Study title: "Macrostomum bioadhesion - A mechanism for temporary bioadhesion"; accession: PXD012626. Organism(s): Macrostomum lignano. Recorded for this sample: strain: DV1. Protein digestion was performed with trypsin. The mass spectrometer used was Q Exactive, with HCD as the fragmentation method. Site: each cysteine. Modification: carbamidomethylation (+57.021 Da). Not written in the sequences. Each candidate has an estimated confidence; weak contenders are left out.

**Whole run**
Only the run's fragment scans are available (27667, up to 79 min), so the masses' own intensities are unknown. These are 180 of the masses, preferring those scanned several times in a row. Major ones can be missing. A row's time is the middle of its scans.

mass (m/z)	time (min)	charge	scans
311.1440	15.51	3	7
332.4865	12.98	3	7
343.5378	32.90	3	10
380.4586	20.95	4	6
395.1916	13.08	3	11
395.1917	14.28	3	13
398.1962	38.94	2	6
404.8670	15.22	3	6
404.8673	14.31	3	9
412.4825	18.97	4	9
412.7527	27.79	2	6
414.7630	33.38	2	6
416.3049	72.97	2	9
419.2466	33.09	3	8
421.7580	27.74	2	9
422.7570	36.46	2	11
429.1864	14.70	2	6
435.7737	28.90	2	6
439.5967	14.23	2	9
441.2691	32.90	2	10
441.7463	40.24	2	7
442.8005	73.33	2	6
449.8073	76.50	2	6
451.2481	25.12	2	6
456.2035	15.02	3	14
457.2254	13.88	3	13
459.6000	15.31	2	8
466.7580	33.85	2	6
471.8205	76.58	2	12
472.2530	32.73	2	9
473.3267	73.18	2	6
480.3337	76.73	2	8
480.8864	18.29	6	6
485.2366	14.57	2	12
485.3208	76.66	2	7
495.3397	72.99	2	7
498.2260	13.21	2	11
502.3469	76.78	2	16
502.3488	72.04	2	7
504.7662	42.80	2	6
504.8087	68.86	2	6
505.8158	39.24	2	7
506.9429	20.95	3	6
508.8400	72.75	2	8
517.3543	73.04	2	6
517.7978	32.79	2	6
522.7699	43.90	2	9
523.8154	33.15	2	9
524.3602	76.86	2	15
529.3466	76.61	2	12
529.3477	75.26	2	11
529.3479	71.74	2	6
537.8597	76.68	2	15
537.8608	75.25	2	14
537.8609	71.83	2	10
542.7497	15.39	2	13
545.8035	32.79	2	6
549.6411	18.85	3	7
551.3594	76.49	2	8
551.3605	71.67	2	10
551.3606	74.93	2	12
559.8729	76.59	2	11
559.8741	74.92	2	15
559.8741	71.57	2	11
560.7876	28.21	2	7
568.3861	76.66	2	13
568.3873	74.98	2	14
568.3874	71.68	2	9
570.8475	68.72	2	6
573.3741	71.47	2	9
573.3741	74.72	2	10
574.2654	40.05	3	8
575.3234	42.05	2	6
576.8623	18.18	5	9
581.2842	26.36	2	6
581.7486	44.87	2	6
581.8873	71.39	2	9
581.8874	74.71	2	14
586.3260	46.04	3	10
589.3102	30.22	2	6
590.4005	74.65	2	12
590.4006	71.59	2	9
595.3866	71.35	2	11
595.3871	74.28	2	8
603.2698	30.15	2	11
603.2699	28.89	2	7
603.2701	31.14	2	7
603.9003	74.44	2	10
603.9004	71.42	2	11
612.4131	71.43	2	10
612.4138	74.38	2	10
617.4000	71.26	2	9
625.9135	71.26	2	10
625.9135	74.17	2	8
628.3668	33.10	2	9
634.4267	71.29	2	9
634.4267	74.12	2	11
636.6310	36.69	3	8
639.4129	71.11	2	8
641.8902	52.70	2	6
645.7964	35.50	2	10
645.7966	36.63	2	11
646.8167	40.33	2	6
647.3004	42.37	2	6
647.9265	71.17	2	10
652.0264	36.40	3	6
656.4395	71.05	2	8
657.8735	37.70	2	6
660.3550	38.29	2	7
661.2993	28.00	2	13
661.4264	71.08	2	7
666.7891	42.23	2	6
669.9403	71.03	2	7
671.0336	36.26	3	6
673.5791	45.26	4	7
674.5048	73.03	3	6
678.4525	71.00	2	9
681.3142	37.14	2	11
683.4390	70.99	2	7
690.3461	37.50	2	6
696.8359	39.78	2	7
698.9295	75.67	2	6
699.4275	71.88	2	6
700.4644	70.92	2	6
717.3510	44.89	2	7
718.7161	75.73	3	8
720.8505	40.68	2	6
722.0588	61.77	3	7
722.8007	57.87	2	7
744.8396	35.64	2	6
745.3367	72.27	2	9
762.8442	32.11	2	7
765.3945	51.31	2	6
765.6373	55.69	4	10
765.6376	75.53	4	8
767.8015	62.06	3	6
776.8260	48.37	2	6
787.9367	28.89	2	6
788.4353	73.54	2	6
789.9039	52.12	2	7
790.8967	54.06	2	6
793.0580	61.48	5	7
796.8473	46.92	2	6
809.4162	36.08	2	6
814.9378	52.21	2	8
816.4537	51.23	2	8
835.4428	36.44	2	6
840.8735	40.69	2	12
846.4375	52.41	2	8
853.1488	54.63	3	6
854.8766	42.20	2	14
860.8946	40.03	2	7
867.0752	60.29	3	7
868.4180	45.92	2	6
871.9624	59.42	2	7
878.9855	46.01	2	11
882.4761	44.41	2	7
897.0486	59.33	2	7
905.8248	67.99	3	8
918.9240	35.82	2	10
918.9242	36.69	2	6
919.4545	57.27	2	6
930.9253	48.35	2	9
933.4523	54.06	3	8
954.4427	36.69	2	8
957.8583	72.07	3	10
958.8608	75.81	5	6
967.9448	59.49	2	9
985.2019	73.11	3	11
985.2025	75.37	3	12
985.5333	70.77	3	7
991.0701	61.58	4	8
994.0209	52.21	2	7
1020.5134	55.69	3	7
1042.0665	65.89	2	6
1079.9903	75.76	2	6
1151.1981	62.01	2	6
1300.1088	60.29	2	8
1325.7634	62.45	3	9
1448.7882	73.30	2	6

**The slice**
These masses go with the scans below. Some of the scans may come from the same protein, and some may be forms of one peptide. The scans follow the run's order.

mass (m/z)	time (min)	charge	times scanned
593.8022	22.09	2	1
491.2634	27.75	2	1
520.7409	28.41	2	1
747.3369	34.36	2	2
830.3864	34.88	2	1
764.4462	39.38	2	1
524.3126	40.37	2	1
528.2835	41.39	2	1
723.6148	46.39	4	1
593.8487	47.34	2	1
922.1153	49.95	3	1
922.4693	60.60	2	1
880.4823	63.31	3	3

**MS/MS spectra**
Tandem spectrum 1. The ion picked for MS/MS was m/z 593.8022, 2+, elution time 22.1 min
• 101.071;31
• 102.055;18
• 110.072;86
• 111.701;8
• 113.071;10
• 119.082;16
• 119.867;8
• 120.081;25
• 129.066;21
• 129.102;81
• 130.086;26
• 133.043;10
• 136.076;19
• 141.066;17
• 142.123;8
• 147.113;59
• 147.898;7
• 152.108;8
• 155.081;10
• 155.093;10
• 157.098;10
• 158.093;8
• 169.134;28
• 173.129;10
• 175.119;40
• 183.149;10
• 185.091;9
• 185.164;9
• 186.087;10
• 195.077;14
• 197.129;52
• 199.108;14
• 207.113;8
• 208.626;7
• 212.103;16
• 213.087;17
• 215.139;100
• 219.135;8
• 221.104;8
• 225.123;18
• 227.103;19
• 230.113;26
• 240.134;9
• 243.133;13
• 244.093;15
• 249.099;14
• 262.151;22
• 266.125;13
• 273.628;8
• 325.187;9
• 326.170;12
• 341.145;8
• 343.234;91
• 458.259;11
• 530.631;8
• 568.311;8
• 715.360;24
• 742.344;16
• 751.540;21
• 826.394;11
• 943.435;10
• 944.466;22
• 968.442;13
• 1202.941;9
Peak labels: {"147.113": "y1", "343.234": "y3", "458.259": "y4", "715.360": "y6", "944.466": "y8", "243.133": "b2", "129.102": "y1-H2O", "130.086": "y1-NH3", "568.311": "y5-H2O", "826.394": "y7-NH3", "225.123": "b2-H2O", "326.170": "b3-H2O", "102.055": "a1", "215.139": "a2", "341.145": "internal QDP", "101.071": "immonium Q"}
Proposed peptides:
- ELTQEQDPVK [90%]
From: Uncharacterized protein (BOX15_Mlig017698g1, A0A267GMD2)

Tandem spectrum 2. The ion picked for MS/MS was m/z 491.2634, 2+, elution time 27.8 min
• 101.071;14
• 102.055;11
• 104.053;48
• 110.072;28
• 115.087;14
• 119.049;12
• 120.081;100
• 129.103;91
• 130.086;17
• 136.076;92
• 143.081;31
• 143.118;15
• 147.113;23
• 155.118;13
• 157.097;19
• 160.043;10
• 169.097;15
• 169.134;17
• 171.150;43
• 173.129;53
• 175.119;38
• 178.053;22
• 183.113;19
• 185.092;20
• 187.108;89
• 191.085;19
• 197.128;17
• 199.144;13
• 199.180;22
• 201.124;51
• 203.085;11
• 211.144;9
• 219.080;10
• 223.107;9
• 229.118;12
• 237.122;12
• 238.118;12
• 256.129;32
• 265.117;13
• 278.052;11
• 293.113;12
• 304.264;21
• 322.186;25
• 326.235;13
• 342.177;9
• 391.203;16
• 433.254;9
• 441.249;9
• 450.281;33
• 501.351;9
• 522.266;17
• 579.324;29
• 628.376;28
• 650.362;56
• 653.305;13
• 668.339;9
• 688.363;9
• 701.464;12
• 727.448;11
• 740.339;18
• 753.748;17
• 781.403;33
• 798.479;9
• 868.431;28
Peak labels: {"147.113": "y1", "450.281": "y3", "579.324": "y4", "650.362": "y5", "781.403": "y6", "391.203": "y6++", "868.431": "y7", "201.124": "b2", "129.103": "y1-H2O", "130.086": "y1-NH3", "433.254": "y3-NH3", "183.113": "b2-H2O", "173.129": "a2", "102.055": "immonium E", "104.053": "immonium M", "120.081": "immonium F"}
Proposed peptides:
- LSMAEFRK [99%]
From: Uncharacterized protein (BOX15_Mlig017698g1, A0A267GMD2)

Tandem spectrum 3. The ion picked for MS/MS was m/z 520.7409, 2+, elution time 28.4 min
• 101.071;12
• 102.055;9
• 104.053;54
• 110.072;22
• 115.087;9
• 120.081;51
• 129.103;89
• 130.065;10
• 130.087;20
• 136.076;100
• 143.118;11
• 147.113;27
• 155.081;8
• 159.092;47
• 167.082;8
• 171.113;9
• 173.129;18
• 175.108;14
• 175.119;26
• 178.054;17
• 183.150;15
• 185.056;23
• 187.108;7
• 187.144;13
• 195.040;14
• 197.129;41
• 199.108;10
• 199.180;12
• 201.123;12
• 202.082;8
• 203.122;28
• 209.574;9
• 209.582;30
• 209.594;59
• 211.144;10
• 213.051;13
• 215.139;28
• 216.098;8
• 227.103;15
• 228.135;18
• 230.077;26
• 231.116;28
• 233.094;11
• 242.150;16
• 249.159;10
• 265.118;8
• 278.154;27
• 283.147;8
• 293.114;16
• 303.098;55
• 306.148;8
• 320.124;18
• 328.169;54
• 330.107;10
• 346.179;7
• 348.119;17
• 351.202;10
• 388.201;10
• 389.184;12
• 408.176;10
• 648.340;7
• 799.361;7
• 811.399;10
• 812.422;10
Peak labels: {"147.113": "y1", "278.154": "y2", "648.340": "y5", "811.399": "y6", "230.077": "b2", "129.103": "y1-H2O", "130.087": "y1-NH3", "388.201": "y3-H2O", "389.184": "y3-NH3", "213.051": "b2-NH3", "202.082": "a2", "101.071": "immonium Q", "102.055": "immonium E", "104.053": "immonium M", "136.076": "immonium Y"}
Proposed peptides:
- DNYELQMK [70%]
From: Uncharacterized protein (BOX15_Mlig017698g1, A0A267GMD2), if the peptide is right

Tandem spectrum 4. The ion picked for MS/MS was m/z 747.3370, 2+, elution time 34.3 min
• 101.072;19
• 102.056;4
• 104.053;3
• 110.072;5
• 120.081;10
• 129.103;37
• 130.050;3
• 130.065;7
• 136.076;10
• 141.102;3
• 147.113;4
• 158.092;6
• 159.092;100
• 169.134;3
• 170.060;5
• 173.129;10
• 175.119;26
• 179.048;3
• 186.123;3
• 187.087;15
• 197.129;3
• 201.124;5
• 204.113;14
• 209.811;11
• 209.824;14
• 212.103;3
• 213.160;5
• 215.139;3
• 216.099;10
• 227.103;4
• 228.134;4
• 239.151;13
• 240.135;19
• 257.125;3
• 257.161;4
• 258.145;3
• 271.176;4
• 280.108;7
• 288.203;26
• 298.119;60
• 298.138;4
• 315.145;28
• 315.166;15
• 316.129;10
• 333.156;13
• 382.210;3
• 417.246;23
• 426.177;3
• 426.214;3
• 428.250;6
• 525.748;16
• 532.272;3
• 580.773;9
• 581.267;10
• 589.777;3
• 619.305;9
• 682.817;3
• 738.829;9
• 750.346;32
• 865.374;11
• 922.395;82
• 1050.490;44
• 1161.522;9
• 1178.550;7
Peak labels: {"175.119": "y1", "288.203": "y2", "417.246": "y3", "532.272": "y4", "619.305": "y5", "750.346": "y6", "865.374": "y7", "922.395": "y8", "1050.490": "y9", "525.748": "y9++", "1178.550": "y10", "589.777": "y10++", "682.817": "y11++", "130.050": "b1", "316.129": "b2", "158.092": "y1-NH3", "271.176": "y2-NH3", "1161.522": "y10-NH3", "580.773": "y10-H2O++", "581.267": "y10-NH3++", "298.119": "b2-H2O", "426.177": "b3-H2O", "102.056": "a1", "738.829": "precursor-NH3++", "186.123": "internal KG", "257.161": "internal QK", "315.145": "internal WQ", "101.072": "immonium Q", "104.053": "immonium M", "159.092": "immonium W"}
Proposed peptides:
- [Acetyl]-SWQKGDMSDELR [99%]
From: Dynein light chain (A0A1I8FXY0)

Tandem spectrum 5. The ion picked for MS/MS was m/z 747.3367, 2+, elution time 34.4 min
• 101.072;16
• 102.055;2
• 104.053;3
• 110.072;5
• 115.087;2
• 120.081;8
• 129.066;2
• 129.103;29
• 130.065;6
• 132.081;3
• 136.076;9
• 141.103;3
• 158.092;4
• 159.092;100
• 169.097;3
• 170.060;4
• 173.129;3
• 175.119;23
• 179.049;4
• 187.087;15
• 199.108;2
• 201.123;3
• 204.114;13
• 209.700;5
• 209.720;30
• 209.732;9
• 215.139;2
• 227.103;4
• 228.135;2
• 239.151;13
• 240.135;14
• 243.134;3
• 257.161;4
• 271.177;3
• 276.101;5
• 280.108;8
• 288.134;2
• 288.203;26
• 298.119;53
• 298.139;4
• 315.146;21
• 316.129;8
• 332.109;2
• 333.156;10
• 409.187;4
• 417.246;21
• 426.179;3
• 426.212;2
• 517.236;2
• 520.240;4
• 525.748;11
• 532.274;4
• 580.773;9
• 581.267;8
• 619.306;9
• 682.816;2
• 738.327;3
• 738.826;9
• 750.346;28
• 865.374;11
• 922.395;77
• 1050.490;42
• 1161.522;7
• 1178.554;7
The same precursor as scan 4 and at about the same time. The peaks in common include scan 4's y5, y6, y7, y8, y9, y9++, y10 and y11++.
Peak labels: {"175.119": "y1", "288.203": "y2", "417.246": "y3", "532.274": "y4", "619.306": "y5", "750.346": "y6", "865.374": "y7", "922.395": "y8", "1050.490": "y9", "525.748": "y9++", "1178.554": "y10", "682.816": "y11++", "316.129": "b2", "158.092": "y1-NH3", "271.177": "y2-NH3", "517.236": "y9-NH3++", "1161.522": "y10-NH3", "580.773": "y10-H2O++", "581.267": "y10-NH3++", "298.119": "b2-H2O", "426.179": "b3-H2O", "102.055": "a1", "288.134": "a2", "738.327": "precursor-H2O++", "738.826": "precursor-NH3++", "215.139": "internal EL-CO", "243.134": "internal EL", "257.161": "internal QK", "315.146": "internal WQ", "332.109": "internal SDE", "101.072": "immonium Q", "104.053": "immonium M", "159.092": "immonium W"}
Proposed peptides:
- [Acetyl]-SWQKGDMSDELR [99%]
From: Dynein light chain (A0A1I8FXY0)

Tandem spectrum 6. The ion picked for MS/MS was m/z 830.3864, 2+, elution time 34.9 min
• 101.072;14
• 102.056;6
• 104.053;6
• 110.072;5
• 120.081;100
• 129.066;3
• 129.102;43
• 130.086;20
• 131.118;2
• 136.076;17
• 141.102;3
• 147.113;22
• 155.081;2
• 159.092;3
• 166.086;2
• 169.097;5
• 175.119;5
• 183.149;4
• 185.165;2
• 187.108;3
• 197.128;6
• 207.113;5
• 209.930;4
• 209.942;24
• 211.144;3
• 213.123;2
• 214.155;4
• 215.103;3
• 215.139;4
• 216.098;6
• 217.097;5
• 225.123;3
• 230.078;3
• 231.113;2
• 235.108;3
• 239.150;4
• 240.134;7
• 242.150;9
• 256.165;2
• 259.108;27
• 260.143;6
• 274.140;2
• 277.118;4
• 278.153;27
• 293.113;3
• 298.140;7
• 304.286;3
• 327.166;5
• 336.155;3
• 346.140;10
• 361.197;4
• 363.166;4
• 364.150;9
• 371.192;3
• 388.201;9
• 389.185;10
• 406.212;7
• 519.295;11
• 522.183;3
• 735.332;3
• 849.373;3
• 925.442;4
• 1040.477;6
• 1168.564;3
Peak labels: {"147.113": "y1", "278.153": "y2", "406.212": "y3", "519.295": "y4", "925.442": "y7", "1040.477": "y8", "1168.564": "y9", "277.118": "b2", "364.150": "b3", "735.332": "b6", "849.373": "b7", "129.102": "y1-H2O", "130.086": "y1-NH3", "260.143": "y2-H2O", "388.201": "y3-H2O", "389.185": "y3-NH3", "259.108": "b2-H2O", "346.140": "b3-H2O", "102.056": "a1", "336.155": "a3", "207.113": "internal FS-CO", "214.155": "internal LQ-CO", "216.098": "internal SQ", "217.097": "internal FS-H2O", "230.078": "internal DN", "235.108": "internal FS", "242.150": "internal LQ", "293.113": "internal YE", "363.166": "internal FSQ", "371.192": "internal ELQ", "522.183": "internal DNYE", "101.072": "immonium Q", "104.053": "immonium M", "120.081": "immonium F", "136.076": "immonium Y"}
Proposed peptides:
- [Acetyl]-SFSQKDNYELQMK [99%]
From: Uncharacterized protein (BOX15_Mlig017698g1, A0A267GMD2)

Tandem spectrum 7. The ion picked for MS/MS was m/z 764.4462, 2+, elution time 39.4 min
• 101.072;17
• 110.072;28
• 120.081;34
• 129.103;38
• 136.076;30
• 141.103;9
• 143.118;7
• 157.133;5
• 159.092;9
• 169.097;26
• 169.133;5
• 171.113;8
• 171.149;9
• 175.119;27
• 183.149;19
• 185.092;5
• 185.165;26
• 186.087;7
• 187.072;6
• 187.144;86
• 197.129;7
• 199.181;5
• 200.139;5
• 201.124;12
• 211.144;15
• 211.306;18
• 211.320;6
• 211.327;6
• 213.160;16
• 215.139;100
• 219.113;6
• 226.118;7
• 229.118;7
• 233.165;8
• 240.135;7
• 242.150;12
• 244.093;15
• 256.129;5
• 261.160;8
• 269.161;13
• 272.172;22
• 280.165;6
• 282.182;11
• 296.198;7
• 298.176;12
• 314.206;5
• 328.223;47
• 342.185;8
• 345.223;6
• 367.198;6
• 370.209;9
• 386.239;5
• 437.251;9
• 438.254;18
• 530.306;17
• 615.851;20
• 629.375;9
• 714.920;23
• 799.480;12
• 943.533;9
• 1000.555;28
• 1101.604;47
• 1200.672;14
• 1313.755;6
Peak labels: {"175.119": "y1", "345.223": "y3", "530.306": "y5", "629.375": "y6", "799.480": "y8", "943.533": "y10", "1000.555": "y11", "1101.604": "y12", "1200.672": "y13", "1313.755": "y14", "215.139": "b2", "328.223": "b3", "197.129": "b2-H2O", "187.144": "a2", "296.198": "internal LVT-H2O", "314.206": "internal LVT", "101.072": "immonium Q"}
Proposed peptides:
- TILVTGGSGLVGQGIR [99%]
From: CCHC-type domain-containing protein (A0A1I8GAL3)

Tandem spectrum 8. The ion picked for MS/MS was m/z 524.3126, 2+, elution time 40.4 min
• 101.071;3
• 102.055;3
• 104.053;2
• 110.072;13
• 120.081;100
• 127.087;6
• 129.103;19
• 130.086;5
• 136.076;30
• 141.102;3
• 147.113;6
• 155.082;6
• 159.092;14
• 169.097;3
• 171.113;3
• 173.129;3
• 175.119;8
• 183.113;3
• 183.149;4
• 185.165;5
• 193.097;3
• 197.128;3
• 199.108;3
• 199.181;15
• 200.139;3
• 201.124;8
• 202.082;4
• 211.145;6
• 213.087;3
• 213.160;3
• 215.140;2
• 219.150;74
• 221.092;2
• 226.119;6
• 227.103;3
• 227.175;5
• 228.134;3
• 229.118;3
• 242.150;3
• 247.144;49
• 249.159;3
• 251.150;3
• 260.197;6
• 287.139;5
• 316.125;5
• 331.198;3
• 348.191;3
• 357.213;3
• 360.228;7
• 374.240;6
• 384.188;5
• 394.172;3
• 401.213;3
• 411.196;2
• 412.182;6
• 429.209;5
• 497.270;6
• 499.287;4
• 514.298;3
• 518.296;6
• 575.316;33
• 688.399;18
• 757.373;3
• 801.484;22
Peak labels: {"147.113": "y1", "260.197": "y2", "374.240": "y3", "518.296": "y5", "575.316": "y6", "688.399": "y7", "801.484": "y8", "247.144": "b2", "360.228": "b3", "129.103": "y1-H2O", "130.086": "y1-NH3", "357.213": "y3-NH3", "219.150": "a2", "171.113": "internal LG", "185.165": "internal VL-CO", "199.181": "internal LL-CO", "200.139": "internal NL-CO", "202.082": "internal SN", "213.160": "internal VL", "227.175": "internal LL", "228.134": "internal NL", "316.125": "internal GGSN", "120.081": "immonium F"}
Proposed peptides:
- FVLLGGSNLK [99%]
From: Hemicentin-1 (BOX15_Mlig017207g1, A0A267GUS5)

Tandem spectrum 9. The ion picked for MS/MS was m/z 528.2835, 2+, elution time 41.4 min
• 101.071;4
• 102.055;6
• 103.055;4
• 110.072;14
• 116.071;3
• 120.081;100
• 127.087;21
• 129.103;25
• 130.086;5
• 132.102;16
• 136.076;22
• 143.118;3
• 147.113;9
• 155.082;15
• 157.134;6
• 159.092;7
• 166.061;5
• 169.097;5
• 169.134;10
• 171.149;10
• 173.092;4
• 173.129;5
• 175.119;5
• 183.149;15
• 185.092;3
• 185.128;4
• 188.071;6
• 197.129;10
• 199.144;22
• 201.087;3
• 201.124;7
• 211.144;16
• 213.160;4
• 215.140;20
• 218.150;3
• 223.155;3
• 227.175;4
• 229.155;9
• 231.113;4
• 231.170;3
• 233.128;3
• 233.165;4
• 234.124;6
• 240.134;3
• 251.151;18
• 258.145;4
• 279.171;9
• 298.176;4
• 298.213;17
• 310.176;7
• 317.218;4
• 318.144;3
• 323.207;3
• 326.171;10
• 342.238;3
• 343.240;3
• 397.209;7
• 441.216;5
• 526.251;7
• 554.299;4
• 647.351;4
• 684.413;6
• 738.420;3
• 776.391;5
Peak labels: {"147.113": "y1", "310.176": "y2", "441.216": "y3", "554.299": "y4", "738.420": "y6", "155.082": "b2", "318.144": "b3", "129.103": "y1-H2O", "130.086": "y1-NH3", "127.087": "a2", "136.076": "immonium Y"}
Proposed peptides:
- GPYAILMYK [85%]
From: Dynein light chain (A0A1I8FXY0)

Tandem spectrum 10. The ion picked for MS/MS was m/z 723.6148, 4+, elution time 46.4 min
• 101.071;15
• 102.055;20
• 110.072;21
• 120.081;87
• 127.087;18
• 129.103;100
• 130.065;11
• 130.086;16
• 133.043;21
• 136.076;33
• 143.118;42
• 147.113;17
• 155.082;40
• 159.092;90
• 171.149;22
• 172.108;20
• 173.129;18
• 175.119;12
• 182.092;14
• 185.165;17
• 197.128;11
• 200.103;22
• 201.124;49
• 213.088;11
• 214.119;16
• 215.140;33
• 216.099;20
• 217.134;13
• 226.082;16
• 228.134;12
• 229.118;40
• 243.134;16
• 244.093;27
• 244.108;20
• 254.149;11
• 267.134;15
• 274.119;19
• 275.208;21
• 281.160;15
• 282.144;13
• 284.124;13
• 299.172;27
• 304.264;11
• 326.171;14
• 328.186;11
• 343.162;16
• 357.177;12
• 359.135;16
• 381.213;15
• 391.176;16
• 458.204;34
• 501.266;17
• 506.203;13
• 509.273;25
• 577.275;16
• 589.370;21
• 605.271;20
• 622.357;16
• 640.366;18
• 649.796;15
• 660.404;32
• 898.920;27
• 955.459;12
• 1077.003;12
Peak labels: {"147.113": "y1", "275.208": "y2", "589.370": "y5", "197.128": "y5+++", "660.404": "y6", "898.920": "y16++", "955.459": "y17++", "1077.003": "y19++", "200.103": "b2", "299.172": "b3", "640.366": "b6", "129.103": "y1-H2O", "130.086": "y1-NH3", "182.092": "b2-H2O", "281.160": "b3-H2O", "282.144": "b3-NH3", "381.213": "b4-NH3", "509.273": "b5-H2O", "622.357": "b6-H2O", "101.071": "a1", "172.108": "a2", "328.186": "internal VVE", "343.162": "internal VNE", "357.177": "internal NEI", "102.055": "immonium E", "133.043": "immonium C(cam)"}
Proposed peptides:
- QAVVEIVNEICSESKDDDSIASNLKK [90%]
From: Dynein light chain (A0A1I8FXY0)

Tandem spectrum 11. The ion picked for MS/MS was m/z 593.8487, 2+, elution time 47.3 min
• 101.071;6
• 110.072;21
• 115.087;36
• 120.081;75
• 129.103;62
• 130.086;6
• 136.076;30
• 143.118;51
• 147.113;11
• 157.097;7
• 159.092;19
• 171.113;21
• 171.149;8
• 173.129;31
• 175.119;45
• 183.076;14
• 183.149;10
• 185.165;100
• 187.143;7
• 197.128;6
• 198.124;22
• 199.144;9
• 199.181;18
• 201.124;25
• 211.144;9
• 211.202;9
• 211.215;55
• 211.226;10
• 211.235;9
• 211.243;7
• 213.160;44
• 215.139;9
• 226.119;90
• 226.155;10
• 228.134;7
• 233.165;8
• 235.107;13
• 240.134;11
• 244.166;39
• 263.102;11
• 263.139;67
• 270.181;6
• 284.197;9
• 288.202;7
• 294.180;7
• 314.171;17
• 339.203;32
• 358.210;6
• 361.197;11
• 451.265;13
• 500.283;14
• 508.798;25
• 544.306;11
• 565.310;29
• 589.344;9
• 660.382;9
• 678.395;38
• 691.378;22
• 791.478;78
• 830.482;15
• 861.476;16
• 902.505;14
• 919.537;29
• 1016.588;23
Peak labels: {"175.119": "y1", "288.202": "y2", "451.265": "y3", "565.310": "y4", "678.395": "y5", "791.478": "y6", "919.537": "y7", "1016.588": "y8", "508.798": "y8++", "171.113": "b2", "902.505": "y7-NH3", "500.283": "y8-NH3++", "143.118": "a2", "339.203": "internal PQL", "101.071": "immonium Q", "136.076": "immonium Y"}
Proposed peptides:
- AVPQLINYLR [99%]
From: Tubulin domain-containing protein (A0A1I8JKM0)

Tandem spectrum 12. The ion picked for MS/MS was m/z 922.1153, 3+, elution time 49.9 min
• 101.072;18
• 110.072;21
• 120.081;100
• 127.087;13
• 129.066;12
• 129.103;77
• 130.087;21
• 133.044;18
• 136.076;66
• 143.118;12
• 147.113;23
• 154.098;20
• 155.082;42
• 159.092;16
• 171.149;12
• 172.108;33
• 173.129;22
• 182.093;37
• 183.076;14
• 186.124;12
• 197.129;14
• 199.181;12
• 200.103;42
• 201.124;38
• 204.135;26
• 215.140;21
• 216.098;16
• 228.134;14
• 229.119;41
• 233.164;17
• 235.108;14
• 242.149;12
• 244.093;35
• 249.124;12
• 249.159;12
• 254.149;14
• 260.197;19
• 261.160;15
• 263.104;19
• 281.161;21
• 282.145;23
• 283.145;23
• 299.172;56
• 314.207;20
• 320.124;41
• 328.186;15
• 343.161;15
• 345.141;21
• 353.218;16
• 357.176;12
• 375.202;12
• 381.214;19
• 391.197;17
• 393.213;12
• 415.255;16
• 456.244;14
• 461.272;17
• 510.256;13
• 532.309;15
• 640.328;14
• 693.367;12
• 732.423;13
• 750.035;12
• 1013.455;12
Peak labels: {"147.113": "y1", "260.197": "y2", "461.272": "y4", "532.309": "y5", "732.423": "y7", "1013.455": "y18++", "200.103": "b2", "299.172": "b3", "129.103": "y1-H2O", "130.087": "y1-NH3", "182.093": "b2-H2O", "183.076": "b2-NH3", "281.161": "b3-H2O", "282.145": "b3-NH3", "381.214": "b4-NH3", "510.256": "b5-NH3", "101.072": "a1", "172.108": "a2", "328.186": "internal VVE", "133.044": "immonium C(cam)"}
Proposed peptides:
- QAVVEIVN[Deamidated]EICSESKDDDSIASNLK [50%]
- QAVVEIVNEICSESKDDDSIASNLK at M+1 [35%]
Deamidation and a 13C precursor both add about 1 Da.
From: Dynein light chain (A0A1I8FXY0)

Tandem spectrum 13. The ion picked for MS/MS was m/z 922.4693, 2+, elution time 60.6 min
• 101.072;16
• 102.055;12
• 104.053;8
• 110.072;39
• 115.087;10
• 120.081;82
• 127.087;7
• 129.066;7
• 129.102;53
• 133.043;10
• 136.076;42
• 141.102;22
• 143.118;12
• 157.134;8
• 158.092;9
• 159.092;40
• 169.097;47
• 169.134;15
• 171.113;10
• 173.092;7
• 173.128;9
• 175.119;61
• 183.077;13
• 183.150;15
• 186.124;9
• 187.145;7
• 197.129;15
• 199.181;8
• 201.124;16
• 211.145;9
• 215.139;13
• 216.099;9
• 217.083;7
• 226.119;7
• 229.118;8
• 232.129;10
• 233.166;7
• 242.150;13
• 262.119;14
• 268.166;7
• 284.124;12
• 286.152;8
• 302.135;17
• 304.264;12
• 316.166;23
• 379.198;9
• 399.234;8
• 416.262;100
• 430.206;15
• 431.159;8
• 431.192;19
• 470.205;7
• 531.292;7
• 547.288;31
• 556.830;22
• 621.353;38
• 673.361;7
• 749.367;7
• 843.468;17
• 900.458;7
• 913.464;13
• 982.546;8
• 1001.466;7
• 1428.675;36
Peak labels: {"175.119": "y1", "416.262": "y3", "531.292": "y4", "673.361": "y6", "843.468": "y8", "556.830": "y10++", "621.353": "y11++", "302.135": "b3", "1001.466": "b8", "1428.675": "b13", "158.092": "y1-NH3", "286.152": "y2-NH3", "399.234": "y3-NH3", "982.546": "y9-NH3", "183.077": "b2-H2O", "284.124": "b3-H2O", "470.205": "b4-H2O", "102.055": "a1", "173.092": "a2", "913.464": "precursor-H2O++", "242.150": "internal GLA", "431.159": "internal WDE", "101.072": "immonium Q", "159.092": "immonium W"}
Proposed peptides:
- [Acetyl]-SATWDEIRGLAADLQR [99%]
From: Tubulin domain-containing protein (A0A1I8JKM0)

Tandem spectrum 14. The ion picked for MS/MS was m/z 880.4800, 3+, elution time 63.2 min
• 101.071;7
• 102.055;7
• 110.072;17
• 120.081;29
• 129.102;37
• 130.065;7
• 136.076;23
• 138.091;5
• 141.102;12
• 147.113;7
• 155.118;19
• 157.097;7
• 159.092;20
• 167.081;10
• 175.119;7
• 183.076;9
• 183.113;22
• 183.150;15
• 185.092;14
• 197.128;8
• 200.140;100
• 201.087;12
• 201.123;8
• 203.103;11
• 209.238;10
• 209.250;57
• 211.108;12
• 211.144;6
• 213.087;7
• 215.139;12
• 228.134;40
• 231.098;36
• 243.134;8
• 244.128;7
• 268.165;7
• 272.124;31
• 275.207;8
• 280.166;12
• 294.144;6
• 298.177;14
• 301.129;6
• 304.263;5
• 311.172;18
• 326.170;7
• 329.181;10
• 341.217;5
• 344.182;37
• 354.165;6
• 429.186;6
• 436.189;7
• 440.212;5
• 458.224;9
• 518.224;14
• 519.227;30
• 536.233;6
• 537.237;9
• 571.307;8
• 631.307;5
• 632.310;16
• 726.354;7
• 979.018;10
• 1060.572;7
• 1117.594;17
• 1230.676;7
Peak labels: {"147.113": "y1", "275.207": "y2", "1060.572": "y9", "1117.594": "y10", "1230.676": "y11", "228.134": "b2", "329.181": "b3", "458.224": "b4", "571.307": "b5", "129.102": "y1-H2O", "211.108": "b2-NH3", "311.172": "b3-H2O", "440.212": "b4-H2O", "200.140": "a2", "268.165": "internal LGP", "280.166": "internal LPS-H2O", "298.177": "internal LPS", "326.170": "internal LTE-H2O", "344.182": "internal LTE", "429.186": "internal WNQ", "726.354": "internal PSIWNQ", "101.071": "immonium Q", "102.055": "immonium E", "120.081": "immonium F", "159.092": "immonium W"}
Proposed peptides:
- NLTELLPSIWNQLGPENFANLKK [90%]
From: Transcription factor BTF3 (BOX15_Mlig006052g2, A0A267EHA7)

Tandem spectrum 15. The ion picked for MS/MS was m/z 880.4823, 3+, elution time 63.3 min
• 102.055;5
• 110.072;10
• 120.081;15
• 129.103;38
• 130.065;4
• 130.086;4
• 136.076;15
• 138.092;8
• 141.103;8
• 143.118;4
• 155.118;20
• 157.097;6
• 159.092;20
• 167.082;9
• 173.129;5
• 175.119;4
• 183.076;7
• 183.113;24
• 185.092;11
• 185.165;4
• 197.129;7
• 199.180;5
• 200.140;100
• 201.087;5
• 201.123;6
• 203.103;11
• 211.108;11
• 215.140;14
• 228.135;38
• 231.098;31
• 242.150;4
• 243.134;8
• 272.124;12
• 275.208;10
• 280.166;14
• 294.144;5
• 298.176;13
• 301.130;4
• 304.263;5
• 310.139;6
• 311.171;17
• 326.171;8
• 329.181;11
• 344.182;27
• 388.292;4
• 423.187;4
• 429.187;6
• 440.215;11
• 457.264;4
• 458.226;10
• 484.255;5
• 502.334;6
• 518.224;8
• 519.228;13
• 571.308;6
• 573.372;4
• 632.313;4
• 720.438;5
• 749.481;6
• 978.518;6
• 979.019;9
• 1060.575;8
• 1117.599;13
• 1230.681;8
The same precursor as scan 14 and at about the same time. Shared peaks include scan 14's b2, b3, b4, b5, y2, y9, y10 and y11.
Peak labels: {"275.208": "y2", "388.292": "y3", "502.334": "y4", "573.372": "y5", "720.438": "y6", "1060.575": "y9", "1117.599": "y10", "1230.681": "y11", "978.518": "y17++", "228.135": "b2", "329.181": "b3", "458.226": "b4", "571.308": "b5", "129.103": "y1-H2O", "130.086": "y1-NH3", "211.108": "b2-NH3", "311.171": "b3-H2O", "440.215": "b4-H2O", "200.140": "a2", "157.097": "internal PS-CO", "167.082": "internal PS-H2O", "173.129": "internal SI-CO", "183.113": "internal SI-H2O", "185.092": "internal PS", "197.129": "internal LT-H2O", "201.123": "internal SI", "203.103": "internal TE-CO", "215.140": "internal LT", "231.098": "internal TE", "242.150": "internal QL", "243.134": "internal EL", "280.166": "internal LPS-H2O", "298.176": "internal LPS", "301.130": "internal WN", "326.171": "internal LTE-H2O", "344.182": "internal LTE", "429.187": "internal WNQ", "457.264": "internal LTEL", "484.255": "internal PSIW", "102.055": "immonium E", "120.081": "immonium F", "159.092": "immonium W", "979.019": "y17++ isotope"}
Proposed peptides:
- NLTELLPSIWNQLGPENFANLKK [90%]
From: Transcription factor BTF3 (BOX15_Mlig006052g2, A0A267EHA7)

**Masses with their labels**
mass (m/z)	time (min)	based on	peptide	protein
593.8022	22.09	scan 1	ELTQEQDPVK	Uncharacterized protein (A0A267GMD2)
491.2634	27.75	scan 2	LSMAEFRK	Uncharacterized protein (A0A267GMD2)
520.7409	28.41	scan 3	DNYELQMK (uncertain)	Uncharacterized protein (A0A267GMD2), if the peptide is right
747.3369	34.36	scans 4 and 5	[Acetyl]-SWQKGDMSDELR	Dynein light chain (A0A1I8FXY0)
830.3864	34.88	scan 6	[Acetyl]-SFSQKDNYELQMK	Uncharacterized protein (A0A267GMD2)
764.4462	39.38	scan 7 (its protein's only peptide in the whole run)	TILVTGGSGLVGQGIR	CCHC-type domain-containing protein (A0A1I8GAL3) (rests on one peptide)
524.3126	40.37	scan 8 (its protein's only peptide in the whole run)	FVLLGGSNLK	Hemicentin-1 (A0A267GUS5) (rests on one peptide)
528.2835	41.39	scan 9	GPYAILMYK	Dynein light chain (A0A1I8FXY0)
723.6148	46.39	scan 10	QAVVEIVNEICSESKDDDSIASNLKK	Dynein light chain (A0A1I8FXY0)
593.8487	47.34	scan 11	AVPQLINYLR	Tubulin domain-containing protein (A0A1I8JKM0)
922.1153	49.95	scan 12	QAVVEIVN[Deamidated]EICSESKDDDSIASNLK (uncertain)	Dynein light chain (A0A1I8FXY0)
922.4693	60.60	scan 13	[Acetyl]-SATWDEIRGLAADLQR	Tubulin domain-containing protein (A0A1I8JKM0)
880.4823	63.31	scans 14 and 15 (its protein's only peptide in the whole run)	NLTELLPSIWNQLGPENFANLKK	Transcription factor BTF3 (A0A267EHA7) (rests on one peptide)

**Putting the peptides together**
- Scans 1, 2 and 6: 3 peptides of Uncharacterized protein (BOX15_Mlig017698g1, A0A267GMD2). These scans cover residues 2-14, 18-27 and 59-66 of its 208 residues. Scan 3 may belong here too.
- Scans 4, 5, 9, 10 and 12: 4 peptides of Dynein light chain (A0A1I8FXY0). These scans cover residues 73-110 and 145-153 of its 156 residues.
- Scans 11 and 13: 2 peptides of Tubulin domain-containing protein (A0A1I8JKM0). These scans cover residues 2-17 and 714-723 of its 1123 residues.